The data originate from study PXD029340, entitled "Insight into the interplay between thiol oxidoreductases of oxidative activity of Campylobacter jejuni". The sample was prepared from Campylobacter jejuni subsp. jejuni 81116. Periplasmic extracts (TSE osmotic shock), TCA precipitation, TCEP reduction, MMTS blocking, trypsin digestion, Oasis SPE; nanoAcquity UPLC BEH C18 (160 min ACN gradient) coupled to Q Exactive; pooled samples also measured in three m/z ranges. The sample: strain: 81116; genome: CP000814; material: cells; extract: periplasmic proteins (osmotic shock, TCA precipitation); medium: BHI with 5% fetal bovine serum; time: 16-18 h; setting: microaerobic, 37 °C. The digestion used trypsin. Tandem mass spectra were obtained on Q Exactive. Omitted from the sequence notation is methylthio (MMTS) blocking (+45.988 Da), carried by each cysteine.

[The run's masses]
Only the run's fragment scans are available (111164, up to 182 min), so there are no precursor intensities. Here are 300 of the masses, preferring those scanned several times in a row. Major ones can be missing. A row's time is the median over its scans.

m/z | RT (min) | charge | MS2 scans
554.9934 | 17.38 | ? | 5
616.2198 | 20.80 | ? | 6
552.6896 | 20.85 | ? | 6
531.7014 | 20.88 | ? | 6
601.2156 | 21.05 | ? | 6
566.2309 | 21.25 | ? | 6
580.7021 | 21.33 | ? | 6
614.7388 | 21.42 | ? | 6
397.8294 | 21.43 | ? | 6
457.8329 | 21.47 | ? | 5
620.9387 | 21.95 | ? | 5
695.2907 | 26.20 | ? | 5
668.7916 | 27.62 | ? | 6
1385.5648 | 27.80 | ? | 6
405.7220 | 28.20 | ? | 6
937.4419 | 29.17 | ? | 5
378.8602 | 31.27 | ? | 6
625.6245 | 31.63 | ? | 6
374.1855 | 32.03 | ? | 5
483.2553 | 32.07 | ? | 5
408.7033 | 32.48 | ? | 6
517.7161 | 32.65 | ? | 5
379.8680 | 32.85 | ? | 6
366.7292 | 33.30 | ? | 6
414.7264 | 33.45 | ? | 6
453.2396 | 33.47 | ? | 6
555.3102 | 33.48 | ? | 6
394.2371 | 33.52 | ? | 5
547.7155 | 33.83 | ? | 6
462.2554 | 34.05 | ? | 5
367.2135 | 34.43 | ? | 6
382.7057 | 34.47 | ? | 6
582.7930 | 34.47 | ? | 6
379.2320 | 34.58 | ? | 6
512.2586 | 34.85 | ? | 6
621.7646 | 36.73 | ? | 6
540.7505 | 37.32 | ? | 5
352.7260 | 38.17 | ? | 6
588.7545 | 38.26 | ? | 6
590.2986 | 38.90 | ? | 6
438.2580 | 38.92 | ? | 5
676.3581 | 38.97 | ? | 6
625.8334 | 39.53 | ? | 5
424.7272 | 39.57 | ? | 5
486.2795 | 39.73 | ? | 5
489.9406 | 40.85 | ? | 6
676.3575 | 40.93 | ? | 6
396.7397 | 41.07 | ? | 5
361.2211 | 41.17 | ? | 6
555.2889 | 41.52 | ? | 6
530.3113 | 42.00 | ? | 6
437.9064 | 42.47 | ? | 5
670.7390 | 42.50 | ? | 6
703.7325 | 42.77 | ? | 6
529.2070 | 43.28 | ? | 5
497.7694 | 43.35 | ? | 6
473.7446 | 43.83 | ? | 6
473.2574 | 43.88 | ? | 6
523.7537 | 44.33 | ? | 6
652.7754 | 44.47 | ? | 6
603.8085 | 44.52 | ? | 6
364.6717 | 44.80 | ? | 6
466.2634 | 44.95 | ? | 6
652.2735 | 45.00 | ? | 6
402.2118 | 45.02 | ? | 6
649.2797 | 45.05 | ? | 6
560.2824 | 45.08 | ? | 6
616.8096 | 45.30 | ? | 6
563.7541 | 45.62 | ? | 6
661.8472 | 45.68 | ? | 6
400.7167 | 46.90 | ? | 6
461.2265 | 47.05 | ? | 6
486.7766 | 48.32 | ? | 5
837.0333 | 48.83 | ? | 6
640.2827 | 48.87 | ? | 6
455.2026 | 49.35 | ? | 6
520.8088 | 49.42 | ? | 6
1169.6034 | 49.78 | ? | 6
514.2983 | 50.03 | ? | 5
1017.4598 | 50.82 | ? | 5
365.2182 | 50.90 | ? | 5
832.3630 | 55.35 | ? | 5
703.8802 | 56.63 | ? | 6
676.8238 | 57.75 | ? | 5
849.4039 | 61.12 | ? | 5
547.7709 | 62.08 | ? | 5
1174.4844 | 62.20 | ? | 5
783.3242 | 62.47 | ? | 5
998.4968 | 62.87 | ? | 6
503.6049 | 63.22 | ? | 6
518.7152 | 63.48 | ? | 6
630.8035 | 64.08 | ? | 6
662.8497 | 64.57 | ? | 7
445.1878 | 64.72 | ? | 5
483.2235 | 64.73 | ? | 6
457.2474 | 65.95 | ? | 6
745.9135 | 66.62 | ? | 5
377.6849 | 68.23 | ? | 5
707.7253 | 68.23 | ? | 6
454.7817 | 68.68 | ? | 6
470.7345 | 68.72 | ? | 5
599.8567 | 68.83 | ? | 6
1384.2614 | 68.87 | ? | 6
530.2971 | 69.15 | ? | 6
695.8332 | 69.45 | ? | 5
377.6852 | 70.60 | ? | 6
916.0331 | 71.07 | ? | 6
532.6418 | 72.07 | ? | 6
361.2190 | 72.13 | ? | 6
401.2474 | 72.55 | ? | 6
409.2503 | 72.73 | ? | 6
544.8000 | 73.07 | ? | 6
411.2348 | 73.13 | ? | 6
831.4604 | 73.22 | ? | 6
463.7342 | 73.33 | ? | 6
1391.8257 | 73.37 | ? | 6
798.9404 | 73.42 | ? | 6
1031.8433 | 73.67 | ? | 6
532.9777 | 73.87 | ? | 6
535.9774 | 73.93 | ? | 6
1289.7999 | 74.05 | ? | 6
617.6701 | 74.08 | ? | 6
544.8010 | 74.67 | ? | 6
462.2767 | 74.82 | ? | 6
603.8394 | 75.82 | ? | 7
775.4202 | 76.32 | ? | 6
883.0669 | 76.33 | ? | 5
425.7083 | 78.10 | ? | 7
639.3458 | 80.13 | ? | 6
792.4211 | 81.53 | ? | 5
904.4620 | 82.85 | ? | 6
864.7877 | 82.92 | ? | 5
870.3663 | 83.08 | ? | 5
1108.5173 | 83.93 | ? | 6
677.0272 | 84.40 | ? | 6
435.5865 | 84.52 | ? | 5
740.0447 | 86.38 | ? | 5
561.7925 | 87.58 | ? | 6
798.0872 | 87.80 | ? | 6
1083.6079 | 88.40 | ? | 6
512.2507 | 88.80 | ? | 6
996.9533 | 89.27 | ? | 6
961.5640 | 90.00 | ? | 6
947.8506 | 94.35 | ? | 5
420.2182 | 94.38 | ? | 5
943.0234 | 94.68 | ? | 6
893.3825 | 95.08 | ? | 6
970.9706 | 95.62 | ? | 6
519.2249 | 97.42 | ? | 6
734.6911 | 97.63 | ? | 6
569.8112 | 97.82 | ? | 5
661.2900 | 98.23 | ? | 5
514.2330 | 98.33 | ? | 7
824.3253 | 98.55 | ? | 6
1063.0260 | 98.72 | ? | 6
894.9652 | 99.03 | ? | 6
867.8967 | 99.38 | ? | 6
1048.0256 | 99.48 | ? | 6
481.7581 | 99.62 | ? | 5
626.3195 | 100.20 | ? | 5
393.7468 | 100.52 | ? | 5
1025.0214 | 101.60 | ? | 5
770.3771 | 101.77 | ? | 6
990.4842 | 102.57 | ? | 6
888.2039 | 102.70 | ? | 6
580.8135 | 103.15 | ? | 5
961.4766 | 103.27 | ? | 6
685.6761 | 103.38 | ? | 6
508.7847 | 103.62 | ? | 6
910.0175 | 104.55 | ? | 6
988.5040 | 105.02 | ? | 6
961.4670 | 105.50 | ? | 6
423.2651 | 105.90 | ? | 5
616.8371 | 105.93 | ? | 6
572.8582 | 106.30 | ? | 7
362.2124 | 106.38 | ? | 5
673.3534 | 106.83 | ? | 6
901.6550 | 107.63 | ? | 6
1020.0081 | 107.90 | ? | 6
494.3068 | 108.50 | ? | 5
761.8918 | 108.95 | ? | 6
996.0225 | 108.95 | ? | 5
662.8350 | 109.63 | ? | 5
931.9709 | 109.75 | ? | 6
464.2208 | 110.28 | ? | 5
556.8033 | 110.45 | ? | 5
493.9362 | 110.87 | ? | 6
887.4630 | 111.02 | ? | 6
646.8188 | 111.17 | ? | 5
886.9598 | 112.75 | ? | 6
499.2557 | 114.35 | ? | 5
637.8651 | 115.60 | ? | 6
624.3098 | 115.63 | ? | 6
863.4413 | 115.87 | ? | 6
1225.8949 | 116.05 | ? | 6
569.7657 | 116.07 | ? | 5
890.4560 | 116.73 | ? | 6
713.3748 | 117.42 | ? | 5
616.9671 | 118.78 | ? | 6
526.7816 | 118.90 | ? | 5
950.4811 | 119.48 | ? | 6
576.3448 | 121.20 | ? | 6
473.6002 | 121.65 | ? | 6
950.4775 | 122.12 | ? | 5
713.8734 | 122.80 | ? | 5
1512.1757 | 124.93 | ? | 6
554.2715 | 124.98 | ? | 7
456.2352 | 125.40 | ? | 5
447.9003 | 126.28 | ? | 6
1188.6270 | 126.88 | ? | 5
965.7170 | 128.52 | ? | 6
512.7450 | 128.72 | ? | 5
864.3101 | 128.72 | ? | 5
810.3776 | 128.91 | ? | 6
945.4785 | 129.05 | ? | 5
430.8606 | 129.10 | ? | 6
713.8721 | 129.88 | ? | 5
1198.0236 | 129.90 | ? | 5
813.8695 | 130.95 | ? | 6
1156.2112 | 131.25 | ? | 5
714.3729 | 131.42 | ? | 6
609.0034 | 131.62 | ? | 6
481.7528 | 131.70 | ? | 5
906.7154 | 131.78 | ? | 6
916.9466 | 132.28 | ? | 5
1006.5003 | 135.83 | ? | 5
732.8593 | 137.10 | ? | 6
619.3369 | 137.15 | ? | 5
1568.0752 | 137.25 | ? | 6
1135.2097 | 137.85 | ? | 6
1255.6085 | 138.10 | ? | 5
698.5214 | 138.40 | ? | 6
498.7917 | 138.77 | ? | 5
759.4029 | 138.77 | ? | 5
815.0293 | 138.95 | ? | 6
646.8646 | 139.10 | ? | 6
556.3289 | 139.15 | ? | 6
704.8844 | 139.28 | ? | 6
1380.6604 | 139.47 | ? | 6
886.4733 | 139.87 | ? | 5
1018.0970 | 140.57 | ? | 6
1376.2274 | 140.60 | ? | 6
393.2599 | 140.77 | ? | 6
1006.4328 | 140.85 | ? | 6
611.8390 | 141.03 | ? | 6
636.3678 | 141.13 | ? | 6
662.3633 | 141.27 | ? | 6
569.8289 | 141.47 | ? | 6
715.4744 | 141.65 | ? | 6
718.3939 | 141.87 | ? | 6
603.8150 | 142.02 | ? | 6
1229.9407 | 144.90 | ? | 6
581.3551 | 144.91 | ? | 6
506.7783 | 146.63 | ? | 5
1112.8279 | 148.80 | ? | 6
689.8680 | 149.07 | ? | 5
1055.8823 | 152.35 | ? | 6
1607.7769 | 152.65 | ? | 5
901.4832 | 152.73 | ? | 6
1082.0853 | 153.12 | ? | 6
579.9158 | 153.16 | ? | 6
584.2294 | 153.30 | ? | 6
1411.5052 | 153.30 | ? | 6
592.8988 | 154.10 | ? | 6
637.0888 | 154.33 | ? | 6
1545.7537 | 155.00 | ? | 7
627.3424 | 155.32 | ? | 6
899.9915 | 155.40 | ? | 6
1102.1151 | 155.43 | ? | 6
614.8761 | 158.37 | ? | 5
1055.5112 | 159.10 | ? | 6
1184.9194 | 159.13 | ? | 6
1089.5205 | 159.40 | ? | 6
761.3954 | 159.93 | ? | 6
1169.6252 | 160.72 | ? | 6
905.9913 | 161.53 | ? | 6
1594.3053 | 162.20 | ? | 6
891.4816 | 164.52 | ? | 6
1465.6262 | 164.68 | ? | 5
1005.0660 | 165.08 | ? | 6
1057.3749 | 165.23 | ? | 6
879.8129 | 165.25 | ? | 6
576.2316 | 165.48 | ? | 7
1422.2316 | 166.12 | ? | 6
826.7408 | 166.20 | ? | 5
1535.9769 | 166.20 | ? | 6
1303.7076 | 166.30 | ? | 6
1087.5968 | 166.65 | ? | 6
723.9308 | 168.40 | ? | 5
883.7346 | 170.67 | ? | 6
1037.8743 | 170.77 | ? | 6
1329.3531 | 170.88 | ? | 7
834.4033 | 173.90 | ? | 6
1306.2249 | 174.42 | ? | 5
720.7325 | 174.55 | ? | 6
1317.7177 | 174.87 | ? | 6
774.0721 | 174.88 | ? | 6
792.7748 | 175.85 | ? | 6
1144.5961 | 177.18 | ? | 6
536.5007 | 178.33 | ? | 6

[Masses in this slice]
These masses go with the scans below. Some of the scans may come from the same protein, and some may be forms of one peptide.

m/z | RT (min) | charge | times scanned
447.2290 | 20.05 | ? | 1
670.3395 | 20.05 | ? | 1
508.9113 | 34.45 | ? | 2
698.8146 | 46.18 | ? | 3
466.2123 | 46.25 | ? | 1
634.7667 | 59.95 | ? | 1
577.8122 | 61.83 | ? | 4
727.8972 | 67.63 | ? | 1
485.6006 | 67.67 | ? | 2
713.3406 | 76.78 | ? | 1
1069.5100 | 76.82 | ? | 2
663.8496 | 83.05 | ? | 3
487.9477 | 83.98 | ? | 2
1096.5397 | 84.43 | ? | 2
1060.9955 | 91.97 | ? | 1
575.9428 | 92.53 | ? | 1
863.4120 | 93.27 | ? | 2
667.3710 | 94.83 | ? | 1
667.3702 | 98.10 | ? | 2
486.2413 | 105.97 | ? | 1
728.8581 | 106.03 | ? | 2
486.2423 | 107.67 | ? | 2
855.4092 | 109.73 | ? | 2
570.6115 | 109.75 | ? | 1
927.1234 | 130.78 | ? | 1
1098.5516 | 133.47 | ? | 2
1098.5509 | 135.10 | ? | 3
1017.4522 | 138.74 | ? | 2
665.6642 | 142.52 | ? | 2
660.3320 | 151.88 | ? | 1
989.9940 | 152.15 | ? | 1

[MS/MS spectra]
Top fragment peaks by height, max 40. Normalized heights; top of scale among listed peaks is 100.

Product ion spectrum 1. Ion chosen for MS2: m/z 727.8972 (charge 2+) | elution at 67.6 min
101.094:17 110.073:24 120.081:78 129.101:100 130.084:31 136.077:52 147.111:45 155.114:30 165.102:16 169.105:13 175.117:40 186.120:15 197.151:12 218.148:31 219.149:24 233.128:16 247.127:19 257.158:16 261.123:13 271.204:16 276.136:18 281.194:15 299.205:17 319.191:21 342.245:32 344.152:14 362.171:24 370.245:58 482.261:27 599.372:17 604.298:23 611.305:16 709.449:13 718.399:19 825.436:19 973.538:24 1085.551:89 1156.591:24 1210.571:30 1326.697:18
ID: KGLAPYTLEYTAK
Confidence in the match: confident
From: Periplasmic nitrate reductase (napA, A8FLJ3)
Peak assignments:
y1-H2O 129.101
y9 1085.551
b4 370.245
Y immonium 136.077
y1 147.111
y2 218.148
y4 482.261
b9 973.538
y10 1156.591
internal PYT 362.171
internal PYTLE 604.298
y7 825.436
y12 1326.697
b3 299.205
internal PY-CO 233.128
y5 611.305
b3-H2O 281.194
internal PY 261.123

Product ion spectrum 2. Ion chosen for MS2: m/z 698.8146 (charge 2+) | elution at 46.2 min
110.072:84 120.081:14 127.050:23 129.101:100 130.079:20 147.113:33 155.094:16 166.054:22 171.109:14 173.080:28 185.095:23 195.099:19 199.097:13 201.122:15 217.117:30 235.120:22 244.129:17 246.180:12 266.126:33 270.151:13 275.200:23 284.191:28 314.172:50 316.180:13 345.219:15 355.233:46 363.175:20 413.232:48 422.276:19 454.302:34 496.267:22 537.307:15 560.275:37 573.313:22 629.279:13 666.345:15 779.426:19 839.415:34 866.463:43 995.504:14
ID: GDDNESLEDFKK
Confidence in the match: confident
From: Periplasmic nitrate reductase (napA, A8FLJ3)
Peak assignments:
y1-H2O 129.101
y7 866.463
y1 147.113
y6 779.426
y3 422.276
y4 537.307
y5 666.345
F immonium 120.081
y8 995.504

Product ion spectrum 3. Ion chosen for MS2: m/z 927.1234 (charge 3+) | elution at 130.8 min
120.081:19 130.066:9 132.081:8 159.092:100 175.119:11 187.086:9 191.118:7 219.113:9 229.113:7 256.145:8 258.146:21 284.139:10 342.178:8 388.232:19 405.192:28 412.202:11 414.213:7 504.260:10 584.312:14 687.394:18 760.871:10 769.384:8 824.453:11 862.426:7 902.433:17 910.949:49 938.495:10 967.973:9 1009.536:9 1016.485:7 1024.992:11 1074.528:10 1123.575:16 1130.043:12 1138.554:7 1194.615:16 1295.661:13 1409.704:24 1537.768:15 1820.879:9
ID: FAWVQVNNPWQNTANANHWIAAAR
Confidence in the match: confident
From: Periplasmic nitrate reductase (napA, A8FLJ3)
Peak assignments:
W immonium 159.092
y16++ 910.949
b3 405.192
y13 1409.704
F immonium 120.081
y4 388.232
y6 687.394
y16-NH3++ 902.433
y10 1123.575
y11 1194.615
y14 1537.768
y12 1295.661
y20-NH3++ 1130.043
y1 175.119
y7 824.453
y18++ 1024.992
y14-NH3++ 760.871
y19++ 1074.528
b4 504.260
internal PW 284.139
y8 938.495
y9 1009.536
b2 219.113
y16 1820.879
y17++ 967.973
internal QVN 342.178
y14++ 769.384
internal PW-CO 256.145
y20++ 1138.554
y15++ 862.426
a2 191.118
y18-NH3++ 1016.485
internal WVQ 414.213

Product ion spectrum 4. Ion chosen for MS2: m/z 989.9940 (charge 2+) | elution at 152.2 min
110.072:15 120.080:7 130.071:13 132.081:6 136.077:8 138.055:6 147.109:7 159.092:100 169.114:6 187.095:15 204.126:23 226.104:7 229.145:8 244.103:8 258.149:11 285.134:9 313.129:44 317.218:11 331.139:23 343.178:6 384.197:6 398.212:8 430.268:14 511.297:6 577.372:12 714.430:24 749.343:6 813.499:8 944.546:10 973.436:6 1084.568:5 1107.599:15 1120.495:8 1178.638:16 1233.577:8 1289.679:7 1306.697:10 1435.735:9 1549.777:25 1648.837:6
ID: GSWVNEQAYMVHFLLGK
Confidence in the match: confident
From: Periplasmic nitrate reductase (napA, A8FLJ3)
Peak assignments:
W immonium 159.092
b3-H2O 313.129
y13 1549.777
y6 714.430
b3 331.139
y10 1178.638
y9 1107.599
H immonium 110.072
y5 577.372
y3 317.218
y11 1306.697
y8 944.546
internal HF 285.134
y12 1435.735
y7 813.499
Y immonium 136.077
y11-NH3 1289.679
F immonium 120.080
y14 1648.837

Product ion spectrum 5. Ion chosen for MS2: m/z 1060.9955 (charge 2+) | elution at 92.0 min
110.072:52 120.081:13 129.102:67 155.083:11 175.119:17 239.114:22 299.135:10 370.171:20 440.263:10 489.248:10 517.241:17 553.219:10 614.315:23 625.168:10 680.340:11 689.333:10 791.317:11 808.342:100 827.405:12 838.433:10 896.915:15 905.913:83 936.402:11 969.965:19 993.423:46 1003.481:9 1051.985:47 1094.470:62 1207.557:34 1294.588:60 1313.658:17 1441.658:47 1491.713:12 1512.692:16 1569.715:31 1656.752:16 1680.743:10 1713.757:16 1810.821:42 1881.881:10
ID: (pyro)-QAKPGSGAFSLTGQPSACGTAR
Confidence in the match: confident
From: Periplasmic nitrate reductase (napA, A8FLJ3)
Peak assignments:
y8 808.342
y19++ 905.913
y11 1094.470
y13 1294.588
precursor-H2O++ 1051.985
y14 1441.658
y10 993.423
y19 1810.821
y12 1207.557
y16 1569.715
internal GQPS 370.171
y20++ 969.965
y1 175.119
internal PGSGAF 517.241
b14 1313.658
y15 1512.692
y17 1656.752
y18 1713.757
y19-H2O++ 896.915
F immonium 120.081
b9 827.405
y9 936.402
y8-NH3 791.317
a2 155.083
b8 680.340
y5 553.219
internal PGSG 299.135

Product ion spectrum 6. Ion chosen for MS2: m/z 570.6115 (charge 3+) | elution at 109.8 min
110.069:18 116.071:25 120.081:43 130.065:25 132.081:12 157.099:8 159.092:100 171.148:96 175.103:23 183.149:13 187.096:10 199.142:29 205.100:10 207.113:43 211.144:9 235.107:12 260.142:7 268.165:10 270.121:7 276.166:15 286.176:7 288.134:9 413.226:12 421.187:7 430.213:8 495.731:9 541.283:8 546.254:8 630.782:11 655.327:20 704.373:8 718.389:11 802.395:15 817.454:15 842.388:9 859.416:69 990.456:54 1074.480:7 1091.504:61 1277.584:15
ID: VVSFWTMGFNQHTR
Confidence in the match: confident
From: Periplasmic nitrate reductase (napA, A8FLJ3)
Peak assignments:
W immonium 159.092
a2 171.148
y7 859.416
y9 1091.504
y8 990.456
internal SF-CO 207.113
F immonium 120.081
b2 199.142
y5 655.327
y6 802.395
y2 276.166
y10 1277.584
y3 413.226
internal SF 235.107
y10-NH3++ 630.782
b3-H2O 268.165
y7-NH3 842.388
internal WT 288.134
y8++ 495.731
y4 541.283
y7++ 430.213
y9++ 546.254
internal SFW 421.187
y9-NH3 1074.480
b3 286.176

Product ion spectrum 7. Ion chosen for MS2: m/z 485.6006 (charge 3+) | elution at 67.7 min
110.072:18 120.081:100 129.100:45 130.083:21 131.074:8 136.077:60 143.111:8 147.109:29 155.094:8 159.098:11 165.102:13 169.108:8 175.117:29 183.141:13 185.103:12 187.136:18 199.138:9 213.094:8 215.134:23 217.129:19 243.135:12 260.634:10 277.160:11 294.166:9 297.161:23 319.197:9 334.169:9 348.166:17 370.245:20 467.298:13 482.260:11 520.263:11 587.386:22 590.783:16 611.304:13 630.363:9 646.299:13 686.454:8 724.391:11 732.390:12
Same neutral mass as scan 1, at another charge and at about the same time. The peaks in common include that scan's b4, y4 and y5.
ID: KGLAPYTLEYTAK
Confidence in the match: confident
From: Periplasmic nitrate reductase (napA, A8FLJ3)
Peak assignments:
Y immonium 136.077
b4 370.245
b5 467.298
y5 611.304
y4 482.260
y6 724.391
b6 630.363
y3 319.197

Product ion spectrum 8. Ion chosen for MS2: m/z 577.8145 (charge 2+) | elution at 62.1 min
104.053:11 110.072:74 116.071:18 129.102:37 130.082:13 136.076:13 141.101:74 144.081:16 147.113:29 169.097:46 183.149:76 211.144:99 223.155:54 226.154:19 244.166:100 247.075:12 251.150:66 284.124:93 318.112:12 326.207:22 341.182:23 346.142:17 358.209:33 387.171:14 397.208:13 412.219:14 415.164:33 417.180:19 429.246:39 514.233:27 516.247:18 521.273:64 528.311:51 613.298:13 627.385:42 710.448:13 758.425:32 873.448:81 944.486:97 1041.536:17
ID: LPADMVVANPK
Confidence in the match: confident
From: Periplasmic nitrate reductase (napA, A8FLJ3)
Peak assignments:
y2 244.166
b2 211.144
y9 944.486
internal PAD 284.124
y8 873.448
a2 183.149
internal PA-CO 141.101
y10++ 521.273
y5 528.311
internal PA 169.097
y6 627.385
y4 429.246
y1-H2O 129.102
y3 358.209
internal PADM 415.164
y7 758.425
y1 147.113
internal PADMV 514.233
y3-NH3 341.182
internal ADMV 417.180
y2-H2O 226.154
internal DMV 346.142
y10 1041.536
y4-NH3 412.219
b4 397.208
internal PADMVV 613.298
internal DM 247.075
internal ADM 318.112
M immonium 104.053

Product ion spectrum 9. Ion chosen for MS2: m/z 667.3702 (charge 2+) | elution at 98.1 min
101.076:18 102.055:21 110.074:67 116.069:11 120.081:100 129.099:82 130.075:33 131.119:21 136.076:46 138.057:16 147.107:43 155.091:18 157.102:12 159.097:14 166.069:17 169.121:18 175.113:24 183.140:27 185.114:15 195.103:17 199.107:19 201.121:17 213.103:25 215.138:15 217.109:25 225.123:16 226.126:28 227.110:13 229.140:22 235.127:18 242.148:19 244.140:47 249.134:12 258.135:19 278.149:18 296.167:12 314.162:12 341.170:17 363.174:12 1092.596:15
ID: LQELANLYIEK
Confidence in the match: possible
From: Periplasmic nitrate reductase (napA, A8FLJ3), if the peptide is right
Peak assignments:
Y immonium 136.076
E immonium 102.055
b2 242.148
b2-NH3 225.123
y9 1092.596

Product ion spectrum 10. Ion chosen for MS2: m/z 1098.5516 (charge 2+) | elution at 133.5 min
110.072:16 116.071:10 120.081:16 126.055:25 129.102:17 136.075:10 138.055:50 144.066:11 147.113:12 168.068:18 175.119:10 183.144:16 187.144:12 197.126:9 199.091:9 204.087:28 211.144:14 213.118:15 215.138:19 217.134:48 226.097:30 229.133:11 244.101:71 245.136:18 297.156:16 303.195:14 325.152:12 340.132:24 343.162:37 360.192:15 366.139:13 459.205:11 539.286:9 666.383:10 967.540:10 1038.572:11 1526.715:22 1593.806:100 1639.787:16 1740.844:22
ID: ENVITLDDEEATSLSYLGVK
Confidence in the match: probable
From: Periplasmic nitrate reductase (napA, A8FLJ3)
Peak assignments:
b3 343.162
y14 1526.715
y16 1740.844
y1-H2O 129.102
y15 1639.787
b3-H2O 325.152
y1 147.113
y10 1038.572
Y immonium 136.075
y6 666.383
y9 967.540
b5-H2O 539.286

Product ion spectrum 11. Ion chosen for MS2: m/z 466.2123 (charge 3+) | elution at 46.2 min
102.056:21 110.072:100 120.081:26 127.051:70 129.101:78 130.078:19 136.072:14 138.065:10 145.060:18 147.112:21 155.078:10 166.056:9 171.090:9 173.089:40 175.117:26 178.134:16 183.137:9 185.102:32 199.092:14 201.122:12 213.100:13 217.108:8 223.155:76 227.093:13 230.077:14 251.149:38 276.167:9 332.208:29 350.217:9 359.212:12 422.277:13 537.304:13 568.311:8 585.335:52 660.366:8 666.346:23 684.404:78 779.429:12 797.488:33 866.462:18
Same neutral mass as scan 2, at another charge and at about the same time. Recurring here: that scan's y1, y3, y4, y5, y6 and y7.
ID: GDDNESLEDFKK
Confidence in the match: probable
From: Periplasmic nitrate reductase (napA, A8FLJ3)
Peak assignments:
y1-H2O 129.101
F immonium 120.081
y5 666.346
y1 147.112
E immonium 102.056
a2 145.060
y7 866.462
y4 537.304
y3 422.277
y6 779.429

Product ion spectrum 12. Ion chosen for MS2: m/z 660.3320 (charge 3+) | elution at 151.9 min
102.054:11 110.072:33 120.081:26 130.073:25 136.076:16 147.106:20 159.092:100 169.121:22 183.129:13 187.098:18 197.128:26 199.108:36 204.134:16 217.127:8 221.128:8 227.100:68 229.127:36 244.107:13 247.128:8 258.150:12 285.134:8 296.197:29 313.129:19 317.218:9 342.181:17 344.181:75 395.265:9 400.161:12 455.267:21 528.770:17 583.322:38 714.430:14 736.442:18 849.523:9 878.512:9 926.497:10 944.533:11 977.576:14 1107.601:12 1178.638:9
Same neutral mass as scan 4, in a different charge state and at about the same time. Recurring here: that scan's y3, y6, y8, y9 and y10.
ID: GSWVNEQAYMVHFLLGK
Confidence in the match: probable
From: Periplasmic nitrate reductase (napA, A8FLJ3)
Peak assignments:
W immonium 159.092
H immonium 110.072
F immonium 120.081
b3-H2O 313.129
y2 204.134
Y immonium 136.076
y6 714.430
y9 1107.601
E immonium 102.054
y8 944.533
y10 1178.638
y3 317.218

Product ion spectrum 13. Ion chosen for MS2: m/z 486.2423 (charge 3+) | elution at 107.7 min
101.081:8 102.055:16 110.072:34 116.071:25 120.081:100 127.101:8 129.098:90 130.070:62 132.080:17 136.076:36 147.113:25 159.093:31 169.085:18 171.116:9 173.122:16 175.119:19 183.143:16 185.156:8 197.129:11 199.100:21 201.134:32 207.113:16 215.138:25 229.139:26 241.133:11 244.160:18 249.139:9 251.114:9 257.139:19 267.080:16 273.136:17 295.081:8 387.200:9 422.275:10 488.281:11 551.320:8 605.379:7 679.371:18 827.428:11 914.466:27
ID: NWEISFEEFKK
Confidence in the match: confident
From: Periplasmic nitrate reductase (napA, A8FLJ3)
Peak assignments:
F immonium 120.081
W immonium 159.093
y7 914.466
y1 147.113
a2 273.136
E immonium 102.055
y6 827.428
y3 422.275
y4 551.320

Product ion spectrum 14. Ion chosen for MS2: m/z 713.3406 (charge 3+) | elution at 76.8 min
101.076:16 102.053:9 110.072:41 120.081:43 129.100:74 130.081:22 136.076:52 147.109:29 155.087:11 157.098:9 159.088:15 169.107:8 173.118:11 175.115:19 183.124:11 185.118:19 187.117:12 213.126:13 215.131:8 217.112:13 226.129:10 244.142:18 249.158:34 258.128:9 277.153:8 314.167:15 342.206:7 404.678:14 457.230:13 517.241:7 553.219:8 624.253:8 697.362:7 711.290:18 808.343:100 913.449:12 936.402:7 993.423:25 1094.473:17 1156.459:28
Compared with scan 5, the neutral mass is about 17.02 Da heavier. The peaks in common include scan 5's y5, y8, y9, y10 and y11. Shifted by that mass: that scan's b8 to 697.362.
ID: QAKPGSGAFSLTGQPSACGTAR
Confidence in the match: probable
From: Periplasmic nitrate reductase (napA, A8FLJ3)
Peak assignments:
y8 808.343
F immonium 120.081
y10 993.423
y7 711.290
y11 1094.473
y8++ 404.678
b4++ 213.126
b10-H2O++ 457.230
b10-H2O 913.449
y6 624.253
y5 553.219
b8 697.362
y9 936.402
internal PGSGAF 517.241

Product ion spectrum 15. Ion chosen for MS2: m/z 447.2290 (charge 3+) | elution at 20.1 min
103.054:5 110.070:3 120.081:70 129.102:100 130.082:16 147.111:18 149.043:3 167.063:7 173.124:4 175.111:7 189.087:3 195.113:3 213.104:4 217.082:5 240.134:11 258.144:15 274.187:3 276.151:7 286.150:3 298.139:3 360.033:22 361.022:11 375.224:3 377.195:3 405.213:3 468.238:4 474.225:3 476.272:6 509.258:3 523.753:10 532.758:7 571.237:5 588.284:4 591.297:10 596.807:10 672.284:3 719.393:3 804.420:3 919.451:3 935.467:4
ID: FKESEKDTVEK
Confidence in the match: confident
From: Periplasmic nitrate reductase (napA, A8FLJ3)
Peak assignments:
y1-H2O 129.102
F immonium 120.081
y1 147.111
y2-H2O 258.144
y10++ 596.807
y5 591.297
y2 276.151
y4 476.272
internal ES 217.082
y8 935.467
y8++ 468.238
b10-H2O++ 588.284
b8-H2O++ 474.225
y6 719.393
b3 405.213
internal ES-CO 189.087
y3 375.224

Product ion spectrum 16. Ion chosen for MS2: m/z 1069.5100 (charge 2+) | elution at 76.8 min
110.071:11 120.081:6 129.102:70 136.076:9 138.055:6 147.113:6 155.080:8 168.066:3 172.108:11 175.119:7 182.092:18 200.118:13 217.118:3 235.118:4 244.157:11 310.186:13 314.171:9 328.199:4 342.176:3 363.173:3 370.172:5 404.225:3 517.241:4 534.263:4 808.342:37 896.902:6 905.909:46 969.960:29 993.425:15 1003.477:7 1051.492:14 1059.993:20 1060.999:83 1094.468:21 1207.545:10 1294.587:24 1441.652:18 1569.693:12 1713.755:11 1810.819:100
Same neutral mass as scan 14, at another charge and at about the same time. Recurring here: scan 14's y8, y10 and y11.
ID: QAKPGSGAFSLTGQPSACGTAR
Confidence in the match: confident
From: Periplasmic nitrate reductase (napA, A8FLJ3)
Peak assignments:
y19 1810.819
precursor-NH3++ 1060.999
y19++ 905.909
y8 808.342
y20++ 969.960
y13 1294.587
y11 1094.468
b2-H2O 182.092
y14 1441.652
y10 993.425
b3-H2O 310.186
y16 1569.693
y18 1713.755
a2 172.108
y12 1207.545
internal PG 155.080
y1 175.119
F immonium 120.081
y19-H2O++ 896.902
internal GQPS 370.172
internal PGSGAF 517.241
b3 328.199
y4 404.225

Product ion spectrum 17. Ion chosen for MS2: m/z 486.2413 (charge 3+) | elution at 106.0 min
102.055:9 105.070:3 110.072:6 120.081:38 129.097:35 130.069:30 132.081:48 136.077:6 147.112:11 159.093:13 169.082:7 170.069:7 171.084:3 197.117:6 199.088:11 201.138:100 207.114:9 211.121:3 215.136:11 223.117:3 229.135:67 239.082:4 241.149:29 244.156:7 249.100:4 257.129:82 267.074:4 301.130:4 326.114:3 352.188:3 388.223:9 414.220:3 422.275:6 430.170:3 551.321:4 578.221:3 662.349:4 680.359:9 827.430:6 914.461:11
Same precursor as scan 13, but 2 min earlier. The peaks in common include that scan's y1, y3, y4, y6 and y7.
ID: NWEISFEEFKK
Confidence in the match: confident
From: Periplasmic nitrate reductase (napA, A8FLJ3)
Peak assignments:
F immonium 120.081
W immonium 159.093
y7 914.461
y1 147.112
E immonium 102.055
y5 680.359
y6 827.430
y3 422.275
b2 301.130
y4 551.321
y5-H2O 662.349
y6++ 414.220
b3 430.170

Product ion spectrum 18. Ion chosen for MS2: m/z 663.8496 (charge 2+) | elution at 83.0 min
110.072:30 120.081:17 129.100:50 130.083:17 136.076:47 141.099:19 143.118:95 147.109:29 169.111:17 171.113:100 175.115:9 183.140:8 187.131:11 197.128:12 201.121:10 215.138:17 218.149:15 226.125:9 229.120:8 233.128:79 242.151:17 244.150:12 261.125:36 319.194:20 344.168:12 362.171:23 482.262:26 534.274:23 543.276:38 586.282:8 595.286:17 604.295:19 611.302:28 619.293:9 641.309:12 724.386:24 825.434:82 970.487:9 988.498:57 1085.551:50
Relative to scan 1, the neutral mass is about 128.10 Da lighter. Shared peaks include scan 1's y2, y4, y5, y7 and y9. Moved by the same mass: scan 1's b3 to 171.113 (b2 here), b4 to 242.151 (b3 here).
ID: GLAPYTLEYTAK
Confidence in the match: confident
From: Periplasmic nitrate reductase (napA, A8FLJ3)
Peak assignments:
b2 171.113
a2 143.118
y7 825.434
internal PY-CO 233.128
y8 988.498
y9 1085.551
Y immonium 136.076
y9++ 543.276
internal PY 261.125
y5 611.302
y4 482.262
y6 724.386
internal PYT 362.171
y9-H2O++ 534.274
y3 319.194
internal PYTLE 604.295
b3 242.151
internal TL 215.138
y2 218.149
internal TL-H2O 197.128
y2-NH3 201.121
y8-H2O 970.487

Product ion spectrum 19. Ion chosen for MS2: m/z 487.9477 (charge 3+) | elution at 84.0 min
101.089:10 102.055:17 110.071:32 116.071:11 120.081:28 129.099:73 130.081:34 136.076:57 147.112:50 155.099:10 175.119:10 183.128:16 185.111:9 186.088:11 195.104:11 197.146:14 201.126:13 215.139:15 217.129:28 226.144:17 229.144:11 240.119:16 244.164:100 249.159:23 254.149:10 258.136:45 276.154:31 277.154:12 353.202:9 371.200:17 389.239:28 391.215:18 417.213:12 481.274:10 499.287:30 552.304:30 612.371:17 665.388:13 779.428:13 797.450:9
ID: KLQELANLYIEK
Confidence in the match: confident
From: Periplasmic nitrate reductase (napA, A8FLJ3)
Peak assignments:
Y immonium 136.076
y1 147.112
y2 276.154
y4 552.304
b4 499.287
y3 389.239
b5 612.371
E immonium 102.055
y6 779.428
y5 665.388
b4-H2O 481.274
b7 797.450

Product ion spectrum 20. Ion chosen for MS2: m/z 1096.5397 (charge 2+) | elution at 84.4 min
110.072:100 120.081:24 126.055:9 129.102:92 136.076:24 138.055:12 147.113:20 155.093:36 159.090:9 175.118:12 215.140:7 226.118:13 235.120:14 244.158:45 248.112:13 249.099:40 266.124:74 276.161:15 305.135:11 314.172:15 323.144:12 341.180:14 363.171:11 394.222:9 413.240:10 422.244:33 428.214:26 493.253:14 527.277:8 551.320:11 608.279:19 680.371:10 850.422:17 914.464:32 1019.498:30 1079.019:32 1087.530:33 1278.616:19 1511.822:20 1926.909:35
Relative to scan 13, the neutral mass is about 735.36 Da heavier. Shared peaks include that scan's y1, y4 and y7.
ID: HQGVADKNWEISFEEFKK
Confidence in the match: confident
From: Periplasmic nitrate reductase (napA, A8FLJ3)
Peak assignments:
H immonium 110.072
y1-H2O 129.102
b2 266.124
b2-NH3 249.099
precursor-H2O++ 1087.530
y7 914.464
y17-NH3++ 1019.498
F immonium 120.081
y1 147.113
b11 1278.616
b6 608.279
b8 850.422
b5 493.253
b2-H2O 248.112
b3 323.144
y4 551.320
b3-H2O 305.135
W immonium 159.090

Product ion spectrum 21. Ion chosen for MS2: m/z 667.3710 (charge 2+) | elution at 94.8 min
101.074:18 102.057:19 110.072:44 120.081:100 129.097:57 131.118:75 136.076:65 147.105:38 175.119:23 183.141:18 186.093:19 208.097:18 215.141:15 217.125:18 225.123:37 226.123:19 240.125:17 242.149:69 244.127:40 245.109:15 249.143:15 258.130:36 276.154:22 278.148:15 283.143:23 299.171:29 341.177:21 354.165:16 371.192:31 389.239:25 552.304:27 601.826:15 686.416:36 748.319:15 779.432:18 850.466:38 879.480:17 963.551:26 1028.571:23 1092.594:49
Relative to scan 19, this peptide measures about 128.09 Da lighter. Shared peaks include scan 19's y2, y3, y4 and y6. Moved by the same mass: scan 19's b4 to 371.192 (b3 here).
ID: LQELANLYIEK
Confidence in the match: confident
From: Periplasmic nitrate reductase (napA, A8FLJ3)
Peak assignments:
b2 242.149
Y immonium 136.076
y9 1092.594
y7 850.466
b2-NH3 225.123
b3 371.192
internal LAN 299.171
y4 552.304
y8 963.551
y3 389.239
y2 276.154
E immonium 102.057
y6 779.432
b3-NH3 354.165
y10-H2O++ 601.826

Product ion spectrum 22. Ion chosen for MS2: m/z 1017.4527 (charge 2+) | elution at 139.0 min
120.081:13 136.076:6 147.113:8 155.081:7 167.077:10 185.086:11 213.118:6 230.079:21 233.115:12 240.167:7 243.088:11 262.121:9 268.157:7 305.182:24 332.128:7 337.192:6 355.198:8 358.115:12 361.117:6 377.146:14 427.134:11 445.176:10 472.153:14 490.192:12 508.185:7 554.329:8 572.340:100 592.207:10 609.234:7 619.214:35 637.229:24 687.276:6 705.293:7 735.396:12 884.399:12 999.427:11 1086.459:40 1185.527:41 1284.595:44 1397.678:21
ID: EMDNFIVVSDCYPGISAK
Confidence in the match: confident
From: Periplasmic nitrate reductase (napA, A8FLJ3)
Peak assignments:
y6 572.340
y12 1284.595
y11 1185.527
y10 1086.459
b5-H2O 619.214
b5 637.229
y3 305.182
internal DN 230.079
y13 1397.678
b4-H2O 472.153
internal DNF 377.146
F immonium 120.081
y8 884.399
y9 999.427
internal NF 262.121
y6-H2O 554.329
y1 147.113
internal PGIS 355.198
internal MDNF 508.185
internal PG 155.081
a5 609.234
internal MDN 361.117
Y immonium 136.076

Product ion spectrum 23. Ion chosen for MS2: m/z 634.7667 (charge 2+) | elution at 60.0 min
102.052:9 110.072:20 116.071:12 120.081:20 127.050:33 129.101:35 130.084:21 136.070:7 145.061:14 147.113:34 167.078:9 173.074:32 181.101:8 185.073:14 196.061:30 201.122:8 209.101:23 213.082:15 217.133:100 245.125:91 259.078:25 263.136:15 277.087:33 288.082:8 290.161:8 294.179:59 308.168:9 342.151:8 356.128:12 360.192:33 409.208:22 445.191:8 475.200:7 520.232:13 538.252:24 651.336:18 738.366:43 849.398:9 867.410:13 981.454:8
Relative to scan 2, this peptide measures about 128.10 Da lighter. Recurring here: that scan's y1. Shifted by that mass: that scan's y3 to 294.179 (y2 here), y4 to 409.208 (y3 here), y5 to 538.252 (y4 here), y6 to 651.336 (y5 here), y7 to 738.366 (y6 here).
ID: GDDNESLEDFK
Confidence in the match: confident
From: Periplasmic nitrate reductase (napA, A8FLJ3)
Peak assignments:
y2 294.179
y6 738.366
y1-H2O 129.101
y1 147.113
y4 538.252
y3 409.208
y1-NH3 130.084
F immonium 120.081
y5 651.336
a2 145.061
y7 867.410
y7-H2O 849.398
y8 981.454
internal SLED 445.191
b3 288.082

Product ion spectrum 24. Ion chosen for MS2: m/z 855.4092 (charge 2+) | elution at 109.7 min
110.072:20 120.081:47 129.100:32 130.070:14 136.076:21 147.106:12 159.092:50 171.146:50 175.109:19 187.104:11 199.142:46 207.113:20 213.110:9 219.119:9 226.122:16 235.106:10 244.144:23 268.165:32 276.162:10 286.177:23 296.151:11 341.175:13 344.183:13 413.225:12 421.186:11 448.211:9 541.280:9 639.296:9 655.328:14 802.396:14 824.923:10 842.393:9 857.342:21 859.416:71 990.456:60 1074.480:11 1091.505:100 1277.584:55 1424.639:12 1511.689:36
Same neutral mass as scan 6, at another charge and at about the same time. The peaks in common include that scan's y3, y4, y5, y6, y7, y8, y9 and y10.
ID: VVSFWTMGFNQHTR
Confidence in the match: probable
From: Periplasmic nitrate reductase (napA, A8FLJ3)
Peak assignments:
y9 1091.505
y7 859.416
y8 990.456
y10 1277.584
W immonium 159.092
F immonium 120.081
b2 199.142
y12 1511.689
b3-H2O 268.165
b3 286.177
internal SF-CO 207.113
H immonium 110.072
y5 655.328
y6 802.396
y11 1424.639
y3 413.225
y9-NH3 1074.480
internal SFW 421.186
y2 276.162
internal SF 235.106
y10++ 639.296
y7-NH3 842.393
y4 541.280

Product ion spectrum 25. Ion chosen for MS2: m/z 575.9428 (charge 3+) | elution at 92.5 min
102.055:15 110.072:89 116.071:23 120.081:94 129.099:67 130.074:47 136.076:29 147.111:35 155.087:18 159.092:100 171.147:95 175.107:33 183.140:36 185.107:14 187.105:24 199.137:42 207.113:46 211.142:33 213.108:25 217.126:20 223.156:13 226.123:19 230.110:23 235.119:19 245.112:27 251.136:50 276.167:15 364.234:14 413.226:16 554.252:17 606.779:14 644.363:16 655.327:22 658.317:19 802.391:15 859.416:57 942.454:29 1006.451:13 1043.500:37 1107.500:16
Compared with scan 6, the neutral mass is about 15.99 Da heavier. Recurring here: scan 6's y2, y3, y5, y6 and y7. Moved by the same mass, divided by the ion's charge: that scan's y8 to 1006.451, y9 to 1107.500, y9++ to 554.252.
ID: VVSFWTM(ox)GFNQHTR
Confidence in the match: confident
From: Periplasmic nitrate reductase (napA, A8FLJ3)
Peak assignments:
W immonium 159.092
a2 171.147
F immonium 120.081
H immonium 110.072
y7 859.416
y2-NH3++ 130.074
y9-CH4SO 1043.500
y8-CH4SO 942.454
y5 655.327
y9++ 554.252
y9 1107.500
y3 413.226
y2 276.167
y6 802.391
y8 1006.451

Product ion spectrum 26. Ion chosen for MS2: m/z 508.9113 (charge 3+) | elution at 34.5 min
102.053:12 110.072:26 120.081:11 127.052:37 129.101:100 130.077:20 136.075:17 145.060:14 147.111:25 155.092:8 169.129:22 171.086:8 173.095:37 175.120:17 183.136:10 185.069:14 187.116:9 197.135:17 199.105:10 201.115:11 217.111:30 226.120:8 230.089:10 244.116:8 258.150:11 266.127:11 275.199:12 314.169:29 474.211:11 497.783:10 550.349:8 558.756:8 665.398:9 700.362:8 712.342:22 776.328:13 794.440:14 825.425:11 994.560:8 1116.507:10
Compared with scan 11, this peptide measures about 128.10 Da heavier. Shared peaks include that scan's y1. Moved by the same mass: scan 11's y4 to 665.398 (y5 here), y5 to 794.440 (y6 here), y7 to 994.560 (y8 here).
ID: GDDNESLEDFKKK
Confidence in the match: likely
From: Periplasmic nitrate reductase (napA, A8FLJ3), if the peptide is right
Peak assignments:
y1-H2O 129.101
y1 147.111
a2 145.060
y6 794.440
F immonium 120.081
y8++ 497.783
y5 665.398
y8 994.560

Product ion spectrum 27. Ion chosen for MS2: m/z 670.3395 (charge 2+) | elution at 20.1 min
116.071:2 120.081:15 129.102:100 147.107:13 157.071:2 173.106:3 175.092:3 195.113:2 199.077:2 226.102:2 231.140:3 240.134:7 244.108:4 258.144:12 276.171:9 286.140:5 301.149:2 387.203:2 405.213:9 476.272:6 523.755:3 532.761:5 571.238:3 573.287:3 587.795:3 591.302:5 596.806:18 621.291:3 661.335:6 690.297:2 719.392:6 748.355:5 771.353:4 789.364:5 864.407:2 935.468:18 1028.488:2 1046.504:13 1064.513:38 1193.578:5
Same neutral mass as scan 15, at another charge and at about the same time. Recurring here: scan 15's b3, y4, y5, y6, y8 and y10++.
ID: FKESEKDTVEK
Confidence in the match: confident
From: Periplasmic nitrate reductase (napA, A8FLJ3)
Peak assignments:
y1-H2O 129.102
b9 1064.513
y8 935.468
y10++ 596.806
F immonium 120.081
b9-H2O 1046.504
y2-H2O 258.144
b2 276.171
b3 405.213
y6 719.392
y4 476.272
precursor-H2O++ 661.335
b9++ 532.761
b10 1193.578
y5 591.302
y10-H2O++ 587.795
y5-H2O 573.287
b9-H2O++ 523.755
b5 621.291
b3-H2O 387.203
b7 864.407

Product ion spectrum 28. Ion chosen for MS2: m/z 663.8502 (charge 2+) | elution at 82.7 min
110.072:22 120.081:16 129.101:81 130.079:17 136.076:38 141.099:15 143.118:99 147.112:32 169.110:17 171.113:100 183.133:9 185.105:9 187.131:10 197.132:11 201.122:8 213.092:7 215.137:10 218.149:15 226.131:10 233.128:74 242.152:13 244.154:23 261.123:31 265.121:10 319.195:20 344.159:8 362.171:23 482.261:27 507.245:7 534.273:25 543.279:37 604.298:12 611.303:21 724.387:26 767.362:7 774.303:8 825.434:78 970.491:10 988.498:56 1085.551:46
Same precursor as scan 18 and at about the same time. Shared peaks include scan 18's y3, y4, y5, y6, y7, y8, y9 and y9++.
ID: GLAPYTLEYTAK
Confidence in the match: confident
From: Periplasmic nitrate reductase (napA, A8FLJ3)
Peak assignments:
b2 171.113
a2 143.118
y1-H2O 129.101
y7 825.434
internal PY-CO 233.128
y8 988.498
y9 1085.551
Y immonium 136.076
y9++ 543.279
y1 147.112
internal PY 261.123
y4 482.261
y6 724.387
y9-H2O++ 534.273
internal PYT 362.171
y5 611.303
y3 319.195
y2 218.149
b3 242.152
internal PYTLE 604.298
y8-H2O 970.491
internal PYT-H2O 344.159
y2-NH3 201.122
internal YTLE 507.245
internal PYTLEY 767.362

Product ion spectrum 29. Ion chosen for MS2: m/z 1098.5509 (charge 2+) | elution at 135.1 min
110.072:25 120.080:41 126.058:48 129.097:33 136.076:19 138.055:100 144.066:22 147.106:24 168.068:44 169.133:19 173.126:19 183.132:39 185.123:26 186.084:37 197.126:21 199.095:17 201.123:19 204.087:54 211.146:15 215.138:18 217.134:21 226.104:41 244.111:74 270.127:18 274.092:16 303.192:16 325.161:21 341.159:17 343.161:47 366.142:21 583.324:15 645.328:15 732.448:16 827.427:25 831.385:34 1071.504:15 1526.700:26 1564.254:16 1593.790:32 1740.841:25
The same precursor as scan 10, but 2 min later. The peaks in common include that scan's b3, y14 and y16.
ID: ENVITLDDEEATSLSYLGVK
Confidence in the match: possible
From: Periplasmic nitrate reductase (napA, A8FLJ3), if the peptide is right
Peak assignments:
b3 343.161
y14 1526.700
y16 1740.841
Y immonium 136.076

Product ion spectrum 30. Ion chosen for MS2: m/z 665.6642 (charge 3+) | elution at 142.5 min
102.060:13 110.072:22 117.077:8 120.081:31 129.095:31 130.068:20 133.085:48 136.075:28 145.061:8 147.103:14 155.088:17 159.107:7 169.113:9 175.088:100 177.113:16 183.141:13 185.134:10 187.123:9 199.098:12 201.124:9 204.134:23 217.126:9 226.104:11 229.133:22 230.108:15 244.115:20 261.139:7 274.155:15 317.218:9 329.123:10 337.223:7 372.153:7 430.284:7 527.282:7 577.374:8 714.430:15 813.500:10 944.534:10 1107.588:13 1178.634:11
Compared with scan 12, this peptide measures about 16.00 Da heavier. Recurring here: that scan's y2, y3, y6, y8, y9 and y10.
ID: GSW(ox)VNEQAYMVHFLLGK
Confidence in the match: confident
From: Periplasmic nitrate reductase (napA, A8FLJ3)
Peak assignments:
F immonium 120.081
Y immonium 136.075
y2 204.134
H immonium 110.072
y6 714.430
y9 1107.588
y10 1178.634
b3-H2O 329.123
y7 813.500
y8 944.534
y3 317.218
y5 577.374
b2 145.061
internal NEQ 372.153

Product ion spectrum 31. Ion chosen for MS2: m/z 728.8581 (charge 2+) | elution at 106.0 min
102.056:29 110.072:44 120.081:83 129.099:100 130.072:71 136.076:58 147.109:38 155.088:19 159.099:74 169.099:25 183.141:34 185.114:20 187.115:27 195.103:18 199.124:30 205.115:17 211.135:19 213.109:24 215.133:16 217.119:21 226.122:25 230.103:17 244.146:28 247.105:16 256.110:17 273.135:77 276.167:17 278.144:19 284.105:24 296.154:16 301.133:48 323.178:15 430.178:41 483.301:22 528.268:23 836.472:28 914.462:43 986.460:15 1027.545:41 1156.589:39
ID: NWEISFEEFKK
Confidence in the match: probable
From: Periplasmic nitrate reductase (napA, A8FLJ3)
Peak assignments:
F immonium 120.081
a2 273.135
b2 301.133
y7 914.462
y8 1027.545
y9 1156.589
E immonium 102.056
b2-NH3 284.105

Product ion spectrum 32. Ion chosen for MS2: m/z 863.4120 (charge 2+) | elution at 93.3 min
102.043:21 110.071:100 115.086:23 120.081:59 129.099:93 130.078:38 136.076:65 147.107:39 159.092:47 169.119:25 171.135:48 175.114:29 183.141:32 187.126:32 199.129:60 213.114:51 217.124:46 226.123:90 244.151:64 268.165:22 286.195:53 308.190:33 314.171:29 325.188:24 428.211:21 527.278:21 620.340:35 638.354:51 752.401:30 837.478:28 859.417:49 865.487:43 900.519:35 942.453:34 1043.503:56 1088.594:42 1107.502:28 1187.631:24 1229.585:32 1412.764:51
ID: VVSFWTM(ox)GFNQHTR
Confidence in the match: possible
From: Periplasmic nitrate reductase (napA, A8FLJ3), if the peptide is right
Peak assignments:
H immonium 110.071
F immonium 120.081
y9-CH4SO 1043.503
y7 859.417
W immonium 159.092
y8-CH4SO 942.453
y10-CH4SO 1229.585
y9 1107.502
b3-H2O 268.165

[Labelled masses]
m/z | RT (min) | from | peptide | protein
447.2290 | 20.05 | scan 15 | FKESEKDTVEK | napA
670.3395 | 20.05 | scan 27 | FKESEKDTVEK | napA
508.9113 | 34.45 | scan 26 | GDDNESLEDFKKK (uncertain) | napA, if the peptide is right
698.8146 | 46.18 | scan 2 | GDDNESLEDFKK | napA
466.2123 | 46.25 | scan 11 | GDDNESLEDFKK | napA
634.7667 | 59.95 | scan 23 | GDDNESLEDFK | napA
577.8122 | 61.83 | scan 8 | LPADMVVANPK | napA
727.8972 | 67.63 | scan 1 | KGLAPYTLEYTAK | napA
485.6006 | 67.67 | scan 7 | KGLAPYTLEYTAK | napA
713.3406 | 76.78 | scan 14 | QAKPGSGAFSLTGQPSACGTAR | napA
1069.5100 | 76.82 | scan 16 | QAKPGSGAFSLTGQPSACGTAR | napA
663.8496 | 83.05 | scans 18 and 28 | GLAPYTLEYTAK | napA
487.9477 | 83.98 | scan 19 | KLQELANLYIEK | napA
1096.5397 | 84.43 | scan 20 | HQGVADKNWEISFEEFKK | napA
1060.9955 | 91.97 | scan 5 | (pyro)-QAKPGSGAFSLTGQPSACGTAR | napA
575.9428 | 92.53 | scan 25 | VVSFWTM(ox)GFNQHTR | napA
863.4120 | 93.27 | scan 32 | VVSFWTM(ox)GFNQHTR (uncertain) | napA, if the peptide is right
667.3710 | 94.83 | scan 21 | LQELANLYIEK | napA
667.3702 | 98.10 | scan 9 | LQELANLYIEK (uncertain) | napA, if the peptide is right
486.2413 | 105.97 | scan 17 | NWEISFEEFKK | napA
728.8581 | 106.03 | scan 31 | NWEISFEEFKK | napA
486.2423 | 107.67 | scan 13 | NWEISFEEFKK | napA
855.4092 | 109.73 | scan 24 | VVSFWTMGFNQHTR | napA
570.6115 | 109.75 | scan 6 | VVSFWTMGFNQHTR | napA
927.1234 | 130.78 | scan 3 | FAWVQVNNPWQNTANANHWIAAAR | napA
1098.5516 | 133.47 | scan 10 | ENVITLDDEEATSLSYLGVK | napA
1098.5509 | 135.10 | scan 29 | ENVITLDDEEATSLSYLGVK (uncertain) | napA, if the peptide is right
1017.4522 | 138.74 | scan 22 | EMDNFIVVSDCYPGISAK | napA
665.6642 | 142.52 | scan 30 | GSW(ox)VNEQAYMVHFLLGK | napA
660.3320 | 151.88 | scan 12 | GSWVNEQAYMVHFLLGK | napA
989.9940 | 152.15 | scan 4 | GSWVNEQAYMVHFLLGK | napA

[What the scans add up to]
- Scans 1, 2, 3, 4, 5, 6, 7, 8, 10, 11, 12, 13, 14, 15, 16, 17, 18, 19, 20, 21, 22, 23, 24, 25, 27, 28, 30 and 31: 16 peptides of Periplasmic nitrate reductase (napA, A8FLJ3). These scans cover residues 312-342, 351-380, 384-407, 411-463, 472-482 and 520-561 of its 924 residues. Scans 9, 26, 29 and 32 may belong here too.